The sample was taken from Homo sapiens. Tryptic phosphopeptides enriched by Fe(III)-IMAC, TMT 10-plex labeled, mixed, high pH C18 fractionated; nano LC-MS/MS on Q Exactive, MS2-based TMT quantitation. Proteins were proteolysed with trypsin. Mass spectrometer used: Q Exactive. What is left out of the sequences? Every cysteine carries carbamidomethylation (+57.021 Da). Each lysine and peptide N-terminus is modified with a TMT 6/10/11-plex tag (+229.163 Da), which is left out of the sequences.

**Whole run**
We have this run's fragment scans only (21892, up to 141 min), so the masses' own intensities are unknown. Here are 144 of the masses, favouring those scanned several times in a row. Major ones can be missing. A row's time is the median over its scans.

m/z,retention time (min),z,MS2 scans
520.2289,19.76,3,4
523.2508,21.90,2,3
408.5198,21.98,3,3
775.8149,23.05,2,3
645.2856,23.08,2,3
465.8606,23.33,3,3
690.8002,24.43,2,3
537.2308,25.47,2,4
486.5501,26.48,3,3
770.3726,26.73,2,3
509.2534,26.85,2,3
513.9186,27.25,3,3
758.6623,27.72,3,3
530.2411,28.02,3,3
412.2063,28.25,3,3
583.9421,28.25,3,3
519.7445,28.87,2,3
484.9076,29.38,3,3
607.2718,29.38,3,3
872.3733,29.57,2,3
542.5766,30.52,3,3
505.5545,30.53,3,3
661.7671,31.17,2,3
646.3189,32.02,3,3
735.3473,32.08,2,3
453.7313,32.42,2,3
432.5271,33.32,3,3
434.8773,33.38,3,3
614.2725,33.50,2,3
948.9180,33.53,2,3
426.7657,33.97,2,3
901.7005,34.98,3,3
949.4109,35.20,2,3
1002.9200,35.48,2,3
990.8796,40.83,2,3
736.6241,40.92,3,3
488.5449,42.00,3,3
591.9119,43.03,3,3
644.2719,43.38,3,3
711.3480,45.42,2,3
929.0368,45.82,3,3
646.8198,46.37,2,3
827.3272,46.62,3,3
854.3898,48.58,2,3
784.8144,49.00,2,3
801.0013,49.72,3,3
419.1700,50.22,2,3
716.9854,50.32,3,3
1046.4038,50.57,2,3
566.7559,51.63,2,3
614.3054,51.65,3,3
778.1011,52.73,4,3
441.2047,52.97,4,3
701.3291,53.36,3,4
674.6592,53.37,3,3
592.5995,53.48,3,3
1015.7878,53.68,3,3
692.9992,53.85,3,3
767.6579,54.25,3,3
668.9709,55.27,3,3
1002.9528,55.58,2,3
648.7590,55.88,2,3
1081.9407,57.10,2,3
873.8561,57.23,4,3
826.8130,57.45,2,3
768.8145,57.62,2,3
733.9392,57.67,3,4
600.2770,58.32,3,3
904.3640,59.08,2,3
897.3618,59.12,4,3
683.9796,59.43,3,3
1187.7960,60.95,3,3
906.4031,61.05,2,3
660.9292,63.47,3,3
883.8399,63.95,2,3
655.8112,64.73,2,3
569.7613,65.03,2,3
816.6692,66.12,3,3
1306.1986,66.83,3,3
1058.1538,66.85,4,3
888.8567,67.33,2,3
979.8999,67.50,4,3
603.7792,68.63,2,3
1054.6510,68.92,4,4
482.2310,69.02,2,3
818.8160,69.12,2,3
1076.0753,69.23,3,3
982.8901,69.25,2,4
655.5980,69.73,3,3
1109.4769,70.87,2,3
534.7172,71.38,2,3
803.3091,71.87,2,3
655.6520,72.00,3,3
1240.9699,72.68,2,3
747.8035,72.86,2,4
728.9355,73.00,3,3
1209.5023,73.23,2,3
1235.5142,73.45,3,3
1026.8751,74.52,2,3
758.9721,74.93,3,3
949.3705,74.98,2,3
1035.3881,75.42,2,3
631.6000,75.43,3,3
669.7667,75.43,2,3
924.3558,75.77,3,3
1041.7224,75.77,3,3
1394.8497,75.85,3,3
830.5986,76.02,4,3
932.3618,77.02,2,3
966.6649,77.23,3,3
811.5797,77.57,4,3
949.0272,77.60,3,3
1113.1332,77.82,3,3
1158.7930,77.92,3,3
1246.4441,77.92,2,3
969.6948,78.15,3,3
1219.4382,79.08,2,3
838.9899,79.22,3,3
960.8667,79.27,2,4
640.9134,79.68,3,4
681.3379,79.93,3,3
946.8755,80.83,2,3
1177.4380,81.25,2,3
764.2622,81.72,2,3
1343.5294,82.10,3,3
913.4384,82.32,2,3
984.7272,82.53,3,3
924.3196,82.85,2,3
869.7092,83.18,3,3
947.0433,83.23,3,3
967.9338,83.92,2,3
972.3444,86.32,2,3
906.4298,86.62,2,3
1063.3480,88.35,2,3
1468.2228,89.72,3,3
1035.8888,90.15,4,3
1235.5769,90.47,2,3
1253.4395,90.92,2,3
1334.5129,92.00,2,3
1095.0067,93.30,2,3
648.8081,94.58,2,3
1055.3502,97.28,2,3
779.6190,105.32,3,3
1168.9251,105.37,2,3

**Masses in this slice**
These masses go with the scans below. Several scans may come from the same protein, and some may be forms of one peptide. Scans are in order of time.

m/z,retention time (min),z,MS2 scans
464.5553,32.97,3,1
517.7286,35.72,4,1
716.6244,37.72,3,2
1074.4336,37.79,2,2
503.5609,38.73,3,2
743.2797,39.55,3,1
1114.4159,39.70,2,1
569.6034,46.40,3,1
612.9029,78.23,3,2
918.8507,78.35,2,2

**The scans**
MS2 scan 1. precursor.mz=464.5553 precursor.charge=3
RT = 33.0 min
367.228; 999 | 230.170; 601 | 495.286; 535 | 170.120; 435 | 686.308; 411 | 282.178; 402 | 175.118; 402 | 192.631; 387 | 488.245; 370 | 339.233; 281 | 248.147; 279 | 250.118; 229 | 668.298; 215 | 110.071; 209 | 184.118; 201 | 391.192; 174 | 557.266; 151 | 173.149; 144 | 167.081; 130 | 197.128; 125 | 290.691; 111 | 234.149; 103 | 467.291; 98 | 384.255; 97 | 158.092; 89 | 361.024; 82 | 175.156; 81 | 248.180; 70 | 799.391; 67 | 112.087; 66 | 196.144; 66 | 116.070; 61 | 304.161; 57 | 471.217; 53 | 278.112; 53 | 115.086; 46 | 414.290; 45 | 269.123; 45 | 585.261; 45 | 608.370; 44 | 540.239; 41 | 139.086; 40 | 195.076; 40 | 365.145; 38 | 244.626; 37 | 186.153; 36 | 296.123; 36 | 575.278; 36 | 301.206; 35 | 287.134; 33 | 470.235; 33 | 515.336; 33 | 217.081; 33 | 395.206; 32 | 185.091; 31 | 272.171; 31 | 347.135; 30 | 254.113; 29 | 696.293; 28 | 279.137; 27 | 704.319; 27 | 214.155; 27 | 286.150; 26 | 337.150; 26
Sequence: HQIES(+79.97)PSER
Confidence: 99%
Annotation: 110.071: imm H | 112.087: imm R-NH3 | 158.092: y1-NH3 | 167.081: internal-PS-H2O | 175.118: y1 | 184.118: b1 2+ | 185.091: internal-PS | 217.081: internal-SE | 230.170: whole tag | 244.626: y4 2+ | 248.147: b2 2+ | 279.137: y5-H3PO4 2+ | 286.150: y2-H2O | 287.134: y2-NH3 | 304.161: y2 | 339.233: a1 | 367.228: b1 | 391.192: y3 | 467.291: a2 | 470.235: y4-H2O | 471.217: y4-NH3 | 488.245: y4 | 495.286: b2 | 557.266: y5-H3PO4 | 608.370: b3 | 686.308: y6-H3PO4 | 799.391: y7-H3PO4

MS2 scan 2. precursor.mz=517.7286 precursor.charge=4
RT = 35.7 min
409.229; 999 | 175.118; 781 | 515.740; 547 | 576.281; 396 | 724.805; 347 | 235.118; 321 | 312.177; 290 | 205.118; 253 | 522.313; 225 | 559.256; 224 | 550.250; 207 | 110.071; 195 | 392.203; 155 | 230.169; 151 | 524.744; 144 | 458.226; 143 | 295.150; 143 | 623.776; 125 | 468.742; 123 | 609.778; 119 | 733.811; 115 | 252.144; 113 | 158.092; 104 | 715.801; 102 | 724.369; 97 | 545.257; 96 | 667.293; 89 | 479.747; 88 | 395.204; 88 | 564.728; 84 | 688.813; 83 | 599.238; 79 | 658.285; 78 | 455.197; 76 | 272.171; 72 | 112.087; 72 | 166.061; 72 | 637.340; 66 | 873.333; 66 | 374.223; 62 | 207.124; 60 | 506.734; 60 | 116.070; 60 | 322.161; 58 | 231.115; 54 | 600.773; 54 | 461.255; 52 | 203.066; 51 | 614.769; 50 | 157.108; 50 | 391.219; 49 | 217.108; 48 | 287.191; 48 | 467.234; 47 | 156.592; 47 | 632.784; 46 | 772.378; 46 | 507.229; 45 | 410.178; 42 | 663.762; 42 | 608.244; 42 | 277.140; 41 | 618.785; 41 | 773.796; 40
Sequence: GSSDGRGS(+79.97)DSESDLPHR
Confidence: 85%
Other possibilities: GSSDGRGSDS(+79.97)ESDLPHR (prob. 10%)
Annotation for the first candidate: 110.071: imm H | 112.087: imm R-NH3 | 156.592: y2 2+ | 157.108: y1-H2O | 158.092: y1-NH3 | 175.118: y1 | 203.066: internal-SD | 205.118: y3 2+ | 207.124: internal-PH-CO | 230.169: whole tag | 235.118: internal-PH | 287.191: b1 | 295.150: y2-NH3 | 312.177: y2 | 374.223: b2 | 391.219: y3-H2O | 392.203: y3-NH3 | 395.204: b6 2+ | 409.229: y3 | 458.226: b8-H3PO4 2+ | 461.255: b3 | 515.740: b9-H3PO4 2+ | 522.313: y4 | 559.256: b10-H3PO4 2+ | 564.728: b9 2+ | 576.281: b4 | 599.238: b10-H2O 2+ | 608.244: b10 2+ | 623.776: b11-H3PO4 2+ | 637.340: y5 | 663.762: b11-H2O 2+ | 667.293: b12-H3PO4 2+ | 724.369: y6 | 724.805: b13-H3PO4 2+ | 772.378: b6-NH3 | 773.796: b13 2+

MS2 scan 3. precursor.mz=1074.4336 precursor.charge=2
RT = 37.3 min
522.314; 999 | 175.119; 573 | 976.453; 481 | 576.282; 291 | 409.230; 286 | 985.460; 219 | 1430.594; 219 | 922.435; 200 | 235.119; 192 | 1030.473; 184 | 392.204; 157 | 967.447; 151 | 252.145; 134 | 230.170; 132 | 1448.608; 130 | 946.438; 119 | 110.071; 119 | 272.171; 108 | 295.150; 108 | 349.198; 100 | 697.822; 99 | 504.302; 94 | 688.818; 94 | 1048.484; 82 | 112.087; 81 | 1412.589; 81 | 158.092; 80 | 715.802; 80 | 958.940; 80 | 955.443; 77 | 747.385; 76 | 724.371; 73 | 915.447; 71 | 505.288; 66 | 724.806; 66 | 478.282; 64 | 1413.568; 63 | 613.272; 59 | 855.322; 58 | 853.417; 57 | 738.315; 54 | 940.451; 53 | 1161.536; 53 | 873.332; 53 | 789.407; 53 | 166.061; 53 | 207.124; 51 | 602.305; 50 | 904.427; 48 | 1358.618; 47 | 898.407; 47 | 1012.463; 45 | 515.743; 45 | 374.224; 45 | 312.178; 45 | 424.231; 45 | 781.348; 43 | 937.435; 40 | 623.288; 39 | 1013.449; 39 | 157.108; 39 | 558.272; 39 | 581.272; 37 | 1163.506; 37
Relative to scan 2, the neutral mass is about 79.97 Da heavier. Recurring here: scan 2's b2, b4, y1, y2, y3, y4 and y6.
Sequence: GSSDGRGS(+79.97)DS(+79.97)ESDLPHR
Confidence: 95%
Annotation: 110.071: imm H | 112.087: imm R-NH3 | 157.108: y1-H2O | 158.092: y1-NH3 | 175.119: y1 | 207.124: internal-PH-CO | 230.170: whole tag | 235.119: internal-PH | 295.150: y2-NH3 | 312.178: y2 | 374.224: b2 | 392.204: y3-NH3 | 409.230: y3 | 504.302: y4-H2O | 505.288: y4-NH3 | 515.743: b9-H3PO4 2+ | 522.314: y4 | 558.272: b4-H2O | 576.282: b4 | 724.371: y6 | 789.407: b6 | 853.417: y7 | 915.447: b8-H3PO4 | 922.435: y8-H3PO4 | 1030.473: b9-H3PO4

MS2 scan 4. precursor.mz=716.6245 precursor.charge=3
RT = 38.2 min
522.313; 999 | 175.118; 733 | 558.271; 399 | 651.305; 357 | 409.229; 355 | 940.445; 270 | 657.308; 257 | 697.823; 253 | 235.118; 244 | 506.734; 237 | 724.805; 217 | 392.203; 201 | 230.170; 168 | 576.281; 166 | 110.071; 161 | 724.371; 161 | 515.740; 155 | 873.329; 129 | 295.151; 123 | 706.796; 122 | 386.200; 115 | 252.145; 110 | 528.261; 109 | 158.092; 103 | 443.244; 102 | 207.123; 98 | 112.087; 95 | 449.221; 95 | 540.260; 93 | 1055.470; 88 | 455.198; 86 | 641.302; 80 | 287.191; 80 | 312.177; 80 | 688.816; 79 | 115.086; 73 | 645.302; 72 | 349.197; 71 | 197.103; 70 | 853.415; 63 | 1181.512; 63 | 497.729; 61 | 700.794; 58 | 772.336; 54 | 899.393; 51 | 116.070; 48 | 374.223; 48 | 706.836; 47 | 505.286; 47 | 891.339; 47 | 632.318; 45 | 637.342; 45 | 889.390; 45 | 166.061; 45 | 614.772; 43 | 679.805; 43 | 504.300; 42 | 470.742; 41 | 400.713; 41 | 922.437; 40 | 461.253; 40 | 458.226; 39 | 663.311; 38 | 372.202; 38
The same neutral mass as scan 3, at another charge. A modification may sit on another residue here, which would move the fragments between the two sites. Recurring here: scan 3's b2, y1, y2, y3, y4, y6 and y7.
Sequence: GSS(+79.97)DGRGS(+79.97)DSESDLPHR
Confidence: 85%
Other possibilities: GSS(+79.97)DGRGSDS(+79.97)ESDLPHR (prob. 10%)
Annotation for the first candidate: 110.071: imm H | 112.087: imm R-NH3 | 158.092: y1-NH3 | 175.118: y1 | 207.123: internal-PH-CO | 230.170: whole tag | 235.118: internal-PH | 287.191: b1 | 295.151: y2-NH3 | 312.177: y2 | 374.223: b2 | 386.200: b6-H3PO4 2+ | 392.203: y3-NH3 | 409.229: y3 | 443.244: b3-H3PO4 | 504.300: y4-H2O | 505.286: y4-NH3 | 522.313: y4 | 558.271: b4-H3PO4 | 637.342: y5 | 697.823: y13-H3PO4 2+ | 724.371: y6 | 853.415: y7 | 922.437: y8-H2O | 940.445: y8 | 1055.470: y9 | 1181.512: y11-H3PO4

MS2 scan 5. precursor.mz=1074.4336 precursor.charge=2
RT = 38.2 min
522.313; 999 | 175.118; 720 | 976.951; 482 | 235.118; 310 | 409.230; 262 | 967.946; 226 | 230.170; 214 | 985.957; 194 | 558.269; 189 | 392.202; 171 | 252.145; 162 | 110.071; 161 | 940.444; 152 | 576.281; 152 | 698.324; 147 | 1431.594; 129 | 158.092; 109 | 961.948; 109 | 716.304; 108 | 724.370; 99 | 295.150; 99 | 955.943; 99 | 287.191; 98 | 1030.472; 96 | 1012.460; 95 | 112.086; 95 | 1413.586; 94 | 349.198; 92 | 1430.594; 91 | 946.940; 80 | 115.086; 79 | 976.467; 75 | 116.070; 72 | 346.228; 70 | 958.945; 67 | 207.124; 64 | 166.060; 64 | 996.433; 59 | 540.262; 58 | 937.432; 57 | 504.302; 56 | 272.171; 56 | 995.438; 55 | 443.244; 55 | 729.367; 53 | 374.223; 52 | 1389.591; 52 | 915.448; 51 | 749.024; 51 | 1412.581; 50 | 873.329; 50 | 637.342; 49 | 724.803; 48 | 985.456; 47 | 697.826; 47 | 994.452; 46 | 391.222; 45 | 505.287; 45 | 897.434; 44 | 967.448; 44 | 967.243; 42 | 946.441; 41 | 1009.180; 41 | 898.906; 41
Same precursor as scan 3. Shared peaks include scan 3's b2, b4, y1, y3, y4 and y6.
Sequence: GSSDGRGS(+79.97)DS(+79.97)ESDLPHR
Confidence: 65%
Other possibilities: GSSDGRGS(+79.97)DSES(+79.97)DLPHR (prob. 10%); GSS(+79.97)DGRGSDS(+79.97)ESDLPHR (prob. 10%); GSS(+79.97)DGRGS(+79.97)DSESDLPHR (prob. 5%)
Annotation for the first candidate: 110.071: imm H | 112.086: imm R-NH3 | 158.092: y1-NH3 | 175.118: y1 | 207.124: internal-PH-CO | 230.170: whole tag | 235.118: internal-PH | 287.191: b1 | 295.150: y2-NH3 | 346.228: a2 | 374.223: b2 | 391.222: y3-H2O | 392.202: y3-NH3 | 409.230: y3 | 443.244: b3-H2O | 504.302: y4-H2O | 505.287: y4-NH3 | 522.313: y4 | 558.269: b4-H2O | 576.281: b4 | 637.342: y5 | 724.370: y6 | 915.448: b8-H3PO4 | 1030.472: b9-H3PO4

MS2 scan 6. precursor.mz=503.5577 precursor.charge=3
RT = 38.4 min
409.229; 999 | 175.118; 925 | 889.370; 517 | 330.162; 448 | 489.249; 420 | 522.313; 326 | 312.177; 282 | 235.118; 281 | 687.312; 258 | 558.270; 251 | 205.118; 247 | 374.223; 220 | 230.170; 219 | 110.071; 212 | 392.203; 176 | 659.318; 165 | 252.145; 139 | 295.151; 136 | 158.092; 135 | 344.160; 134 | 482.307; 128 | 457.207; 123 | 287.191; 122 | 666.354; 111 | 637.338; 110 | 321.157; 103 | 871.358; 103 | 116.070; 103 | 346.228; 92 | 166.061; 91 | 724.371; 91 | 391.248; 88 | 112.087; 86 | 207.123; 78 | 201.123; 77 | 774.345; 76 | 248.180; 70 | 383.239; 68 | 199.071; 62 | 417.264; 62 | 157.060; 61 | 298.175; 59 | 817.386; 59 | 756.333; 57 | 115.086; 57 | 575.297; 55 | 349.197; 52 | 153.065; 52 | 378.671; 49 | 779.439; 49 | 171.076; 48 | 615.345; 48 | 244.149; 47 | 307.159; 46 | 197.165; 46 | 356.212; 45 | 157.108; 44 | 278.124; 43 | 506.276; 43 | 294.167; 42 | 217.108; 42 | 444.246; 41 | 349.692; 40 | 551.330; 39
Compared with scan 2, this peptide measures about 559.23 Da lighter. Recurring here: that scan's b2, y1, y2, y3, y3 2+, y4, y5 and y6.
Sequence: GSDS(+79.97)ESDLPHR
Confidence: 95%
Annotation: 110.071: imm H | 112.087: imm R-NH3 | 157.108: y1-H2O | 158.092: y1-NH3 | 175.118: y1 | 205.118: y3 2+ | 207.123: internal-PH-CO | 230.170: whole tag | 235.118: internal-PH | 287.191: b1 | 294.167: y2-H2O | 295.151: y2-NH3 | 312.177: y2 | 346.228: a2 | 356.212: b2-H2O | 374.223: b2 | 392.203: y3-NH3 | 409.229: y3 | 489.249: b3 | 522.313: y4 | 558.270: b4-H3PO4 | 637.338: y5 | 687.312: b5-H3PO4 | 724.371: y6 | 774.345: b6-H3PO4 | 889.370: b7-H3PO4

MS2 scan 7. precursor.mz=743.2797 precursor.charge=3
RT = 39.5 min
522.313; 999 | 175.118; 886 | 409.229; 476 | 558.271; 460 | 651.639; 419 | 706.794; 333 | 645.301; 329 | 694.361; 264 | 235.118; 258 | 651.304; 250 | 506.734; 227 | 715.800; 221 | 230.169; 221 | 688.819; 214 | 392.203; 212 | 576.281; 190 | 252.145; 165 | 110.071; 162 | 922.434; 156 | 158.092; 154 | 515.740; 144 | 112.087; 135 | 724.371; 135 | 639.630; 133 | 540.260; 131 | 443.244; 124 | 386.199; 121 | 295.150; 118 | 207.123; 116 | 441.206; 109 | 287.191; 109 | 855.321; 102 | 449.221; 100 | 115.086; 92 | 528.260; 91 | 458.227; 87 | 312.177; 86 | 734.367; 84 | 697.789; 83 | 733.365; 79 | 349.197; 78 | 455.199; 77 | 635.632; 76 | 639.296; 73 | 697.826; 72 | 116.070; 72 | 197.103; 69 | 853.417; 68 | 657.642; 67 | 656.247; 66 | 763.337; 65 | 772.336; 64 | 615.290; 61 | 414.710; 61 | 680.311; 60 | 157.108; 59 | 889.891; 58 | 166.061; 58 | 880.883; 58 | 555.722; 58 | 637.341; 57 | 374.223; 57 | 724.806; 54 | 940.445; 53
Sequence: unidentified

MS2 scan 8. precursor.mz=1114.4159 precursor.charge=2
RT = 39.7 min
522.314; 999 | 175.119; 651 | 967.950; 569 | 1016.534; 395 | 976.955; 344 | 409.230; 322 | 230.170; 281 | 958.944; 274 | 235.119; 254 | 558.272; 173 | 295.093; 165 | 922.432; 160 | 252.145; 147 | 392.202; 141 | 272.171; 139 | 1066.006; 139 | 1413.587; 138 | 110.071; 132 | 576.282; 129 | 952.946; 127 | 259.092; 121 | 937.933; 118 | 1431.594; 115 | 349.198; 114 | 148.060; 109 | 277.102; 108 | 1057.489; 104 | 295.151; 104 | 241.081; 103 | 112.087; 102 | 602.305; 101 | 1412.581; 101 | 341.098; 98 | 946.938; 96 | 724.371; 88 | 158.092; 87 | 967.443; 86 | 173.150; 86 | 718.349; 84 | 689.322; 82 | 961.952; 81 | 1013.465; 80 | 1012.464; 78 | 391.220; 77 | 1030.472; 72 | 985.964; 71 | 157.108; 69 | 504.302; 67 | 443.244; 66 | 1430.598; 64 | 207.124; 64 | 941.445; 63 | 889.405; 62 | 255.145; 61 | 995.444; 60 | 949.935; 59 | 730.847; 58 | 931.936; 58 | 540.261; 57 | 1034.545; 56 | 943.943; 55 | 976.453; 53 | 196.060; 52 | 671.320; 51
Sequence: GSSDGRGS(+79.97)DS(+79.97)ES(+79.97)DLPHR
Confidence: 40%
Other possibilities: GSS(+79.97)DGRGS(+79.97)DS(+79.97)ESDLPHR (prob. 15%); GS(+79.97)SDGRGS(+79.97)DS(+79.97)ESDLPHR (prob. 5%)
Annotation for the first candidate: 110.071: imm H | 112.087: imm R-NH3 | 157.108: y1-H2O | 158.092: y1-NH3 | 175.119: y1 | 230.170: whole tag | 295.151: y2-NH3 | 391.220: y3-H2O | 392.202: y3-NH3 | 409.230: y3 | 443.244: b3-H2O | 504.302: y4-H2O | 522.314: y4 | 558.272: b4-H2O | 576.282: b4 | 1030.472: b9-H3PO4

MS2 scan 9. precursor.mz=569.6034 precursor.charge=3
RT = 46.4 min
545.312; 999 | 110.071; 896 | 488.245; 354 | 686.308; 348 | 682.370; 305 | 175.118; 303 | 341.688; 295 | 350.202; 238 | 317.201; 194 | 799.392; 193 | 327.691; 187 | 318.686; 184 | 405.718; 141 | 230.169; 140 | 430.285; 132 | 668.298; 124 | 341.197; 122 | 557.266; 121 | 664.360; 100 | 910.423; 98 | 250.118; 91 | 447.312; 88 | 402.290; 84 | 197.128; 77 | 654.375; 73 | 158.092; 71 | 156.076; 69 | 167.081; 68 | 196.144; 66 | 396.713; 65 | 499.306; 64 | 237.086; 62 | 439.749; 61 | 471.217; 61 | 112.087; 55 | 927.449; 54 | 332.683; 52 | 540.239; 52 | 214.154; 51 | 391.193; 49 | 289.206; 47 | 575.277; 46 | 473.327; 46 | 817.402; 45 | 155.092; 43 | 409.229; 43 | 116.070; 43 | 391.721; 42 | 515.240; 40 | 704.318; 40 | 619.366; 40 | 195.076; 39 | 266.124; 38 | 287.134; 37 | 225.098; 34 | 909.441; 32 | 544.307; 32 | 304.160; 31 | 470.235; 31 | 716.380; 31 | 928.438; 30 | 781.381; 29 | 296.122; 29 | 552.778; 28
Sequence: SINHQIES(+79.97)PSER selected as M+1
Confidence: 60%
Other possibilities: S(+79.97)IN(+0.98)HQIESPSER (prob. 30%)
Annotation for the first candidate: 110.071: imm H | 112.087: imm R-NH3 | 158.092: y1-NH3 | 175.118: y1 | 230.169: whole tag | 266.124: internal-HQ | 287.134: y2-NH3 | 289.206: a1 | 304.160: y2 | 317.201: b1 | 332.683: b4-NH3 2+ | 341.197: b4 2+ | 391.193: y3 | 396.713: b5-NH3 2+ | 402.290: a2 | 430.285: b2 | 470.235: y4-H2O | 471.217: y4-NH3 | 488.245: y4 | 557.266: y5-H3PO4 | 664.360: b4-NH3 | 686.308: y6-H3PO4 | 799.392: y7-H3PO4 | 927.449: y8-H3PO4

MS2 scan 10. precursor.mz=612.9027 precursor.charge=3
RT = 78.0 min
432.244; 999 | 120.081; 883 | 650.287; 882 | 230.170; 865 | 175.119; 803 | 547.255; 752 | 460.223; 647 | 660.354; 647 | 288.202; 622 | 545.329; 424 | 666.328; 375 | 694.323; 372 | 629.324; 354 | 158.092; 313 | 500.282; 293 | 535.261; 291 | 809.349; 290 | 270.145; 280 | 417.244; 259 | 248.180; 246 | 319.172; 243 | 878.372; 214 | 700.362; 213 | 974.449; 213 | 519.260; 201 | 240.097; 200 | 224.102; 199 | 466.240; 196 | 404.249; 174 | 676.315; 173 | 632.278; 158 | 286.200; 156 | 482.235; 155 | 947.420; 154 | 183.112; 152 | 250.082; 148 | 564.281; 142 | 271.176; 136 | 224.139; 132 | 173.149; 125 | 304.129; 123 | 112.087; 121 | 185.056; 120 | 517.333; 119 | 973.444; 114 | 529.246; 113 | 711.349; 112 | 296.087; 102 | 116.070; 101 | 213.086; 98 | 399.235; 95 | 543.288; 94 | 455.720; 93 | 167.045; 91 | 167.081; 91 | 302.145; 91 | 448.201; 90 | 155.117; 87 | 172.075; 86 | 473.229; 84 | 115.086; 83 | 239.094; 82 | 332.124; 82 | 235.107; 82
Sequence: DDSFDS(+79.97)LDS(+79.97)FGSR
Confidence: 99%
Annotation: 112.087: imm R-NH3 | 120.081: imm F | 158.092: y1-NH3 | 175.119: y1 | 230.170: whole tag | 302.145: y3-NH3 | 319.172: y3 | 460.223: b2 | 466.240: y4 | 519.260: a3 | 529.246: b3-H2O | 535.261: y5-H3PO4 | 547.255: b3 | 650.287: y6-H3PO4 | 666.328: a4 | 676.315: b4-H2O | 694.323: b4 | 809.349: b5 | 878.372: b6-H3PO4

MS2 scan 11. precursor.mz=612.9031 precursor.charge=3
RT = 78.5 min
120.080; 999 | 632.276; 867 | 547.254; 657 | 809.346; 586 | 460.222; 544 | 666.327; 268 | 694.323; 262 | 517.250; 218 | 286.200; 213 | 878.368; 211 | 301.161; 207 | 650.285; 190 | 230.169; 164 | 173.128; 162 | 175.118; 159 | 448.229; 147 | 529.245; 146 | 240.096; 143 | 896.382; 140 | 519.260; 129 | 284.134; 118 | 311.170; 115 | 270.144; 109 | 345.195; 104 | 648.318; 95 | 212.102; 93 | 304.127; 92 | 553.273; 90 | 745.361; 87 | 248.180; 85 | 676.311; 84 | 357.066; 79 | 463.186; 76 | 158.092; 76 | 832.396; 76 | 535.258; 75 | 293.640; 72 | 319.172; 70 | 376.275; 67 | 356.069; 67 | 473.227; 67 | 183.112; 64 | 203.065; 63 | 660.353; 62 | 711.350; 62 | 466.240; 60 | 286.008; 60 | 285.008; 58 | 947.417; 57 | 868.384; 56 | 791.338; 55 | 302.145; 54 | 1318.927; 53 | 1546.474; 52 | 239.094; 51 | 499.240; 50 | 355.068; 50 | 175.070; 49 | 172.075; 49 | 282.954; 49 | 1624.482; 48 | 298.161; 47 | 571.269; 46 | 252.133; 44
Same precursor as scan 10. Recurring here: scan 10's b2, b3, b4, b5, y1, y3 and y4.
Sequence: DDSFDS(+79.97)LDS(+79.97)FGSR
Confidence: 95%
Annotation: 120.080: imm F | 158.092: y1-NH3 | 175.070: internal-DS-CO | 175.118: y1 | 203.065: internal-DS | 230.169: whole tag | 301.161: y3-H2O | 302.145: y3-NH3 | 319.172: y3 | 345.195: b1 | 448.229: y4-H2O | 460.222: b2 | 466.240: y4 | 519.260: a3 | 529.245: b3-H2O | 535.258: y5-H3PO4 | 547.254: b3 | 650.285: y6-H3PO4 | 666.327: a4 | 676.311: b4-H2O | 694.323: b4 | 791.338: b5-H2O | 809.346: b5 | 878.368: b6-H3PO4

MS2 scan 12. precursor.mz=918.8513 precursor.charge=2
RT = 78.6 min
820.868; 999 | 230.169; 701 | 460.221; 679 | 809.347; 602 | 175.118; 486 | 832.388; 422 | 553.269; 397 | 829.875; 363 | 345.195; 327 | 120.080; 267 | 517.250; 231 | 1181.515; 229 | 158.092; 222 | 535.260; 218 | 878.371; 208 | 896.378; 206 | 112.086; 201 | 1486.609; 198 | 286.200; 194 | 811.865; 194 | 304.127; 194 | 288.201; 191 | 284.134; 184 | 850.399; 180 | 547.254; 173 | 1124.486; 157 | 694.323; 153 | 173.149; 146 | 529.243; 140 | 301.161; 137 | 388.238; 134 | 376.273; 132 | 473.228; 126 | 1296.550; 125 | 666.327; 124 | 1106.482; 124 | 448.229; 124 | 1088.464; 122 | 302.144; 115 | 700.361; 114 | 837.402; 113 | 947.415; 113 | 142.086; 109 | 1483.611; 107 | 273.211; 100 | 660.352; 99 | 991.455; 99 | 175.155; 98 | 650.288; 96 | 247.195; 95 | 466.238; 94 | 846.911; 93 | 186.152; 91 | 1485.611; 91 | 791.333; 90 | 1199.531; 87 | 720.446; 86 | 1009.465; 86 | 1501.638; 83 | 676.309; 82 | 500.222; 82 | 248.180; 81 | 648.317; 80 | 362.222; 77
The same neutral mass as scan 11, in a different charge state and at about the same time. Shared peaks include that scan's b1, b2, b3, b4, b5, y1 and y4.
Sequence: DDSFDS(+79.97)LDS(+79.97)FGSR
Confidence: 50%
Other possibilities: DDSFDS(+79.97)LDSFGS(+79.97)R (prob. 35%); DDSFDSLDS(+79.97)FGS(+79.97)R (prob. 10%)
Annotation for the first candidate: 112.086: imm R-NH3 | 120.080: imm F | 158.092: y1-NH3 | 175.118: y1 | 230.169: whole tag | 301.161: y3-H2O | 302.144: y3-NH3 | 345.195: b1 | 448.229: y4-H2O | 460.221: b2 | 466.238: y4 | 529.243: b3-H2O | 535.260: y5-H3PO4 | 547.254: b3 | 650.288: y6-H3PO4 | 666.327: a4 | 676.309: b4-H2O | 694.323: b4 | 791.333: b5-H2O | 809.347: b5 | 878.371: b6-H3PO4 | 991.455: b7-H3PO4 | 1106.482: b8-H3PO4

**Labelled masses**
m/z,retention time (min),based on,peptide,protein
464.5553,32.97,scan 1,HQIES(+79.97)PSER,LIMCH1
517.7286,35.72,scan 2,GSSDGRGS(+79.97)DSESDLPHR (site uncertain),LIMCH1
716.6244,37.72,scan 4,GSS(+79.97)DGRGS(+79.97)DSESDLPHR (site uncertain),LIMCH1
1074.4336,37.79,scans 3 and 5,GSSDGRGS(+79.97)DS(+79.97)ESDLPHR,LIMCH1
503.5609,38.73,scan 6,GSDS(+79.97)ESDLPHR,LIMCH1
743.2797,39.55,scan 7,unknown,-
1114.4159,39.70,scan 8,GSSDGRGS(+79.97)DS(+79.97)ES(+79.97)DLPHR (only a guess),"LIMCH1, if the peptide is right"
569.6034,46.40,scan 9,SINHQIES(+79.97)PSER selected as M+1 (modification uncertain),LIMCH1
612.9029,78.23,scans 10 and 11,DDSFDS(+79.97)LDS(+79.97)FGSR,LIMCH1
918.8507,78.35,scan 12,DDSFDS(+79.97)LDS(+79.97)FGSR (site uncertain),LIMCH1

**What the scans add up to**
- Scans 1, 2, 3, 4, 5, 6, 9, 10, 11 and 12: 5 peptides of LIM and calponin homology domains-containing protein 1 (LIMCH1, Q9UPQ0). These scans cover residues 199-211, 224-240 and 966-977 of its 1083 residues. Scan 8 may belong here too.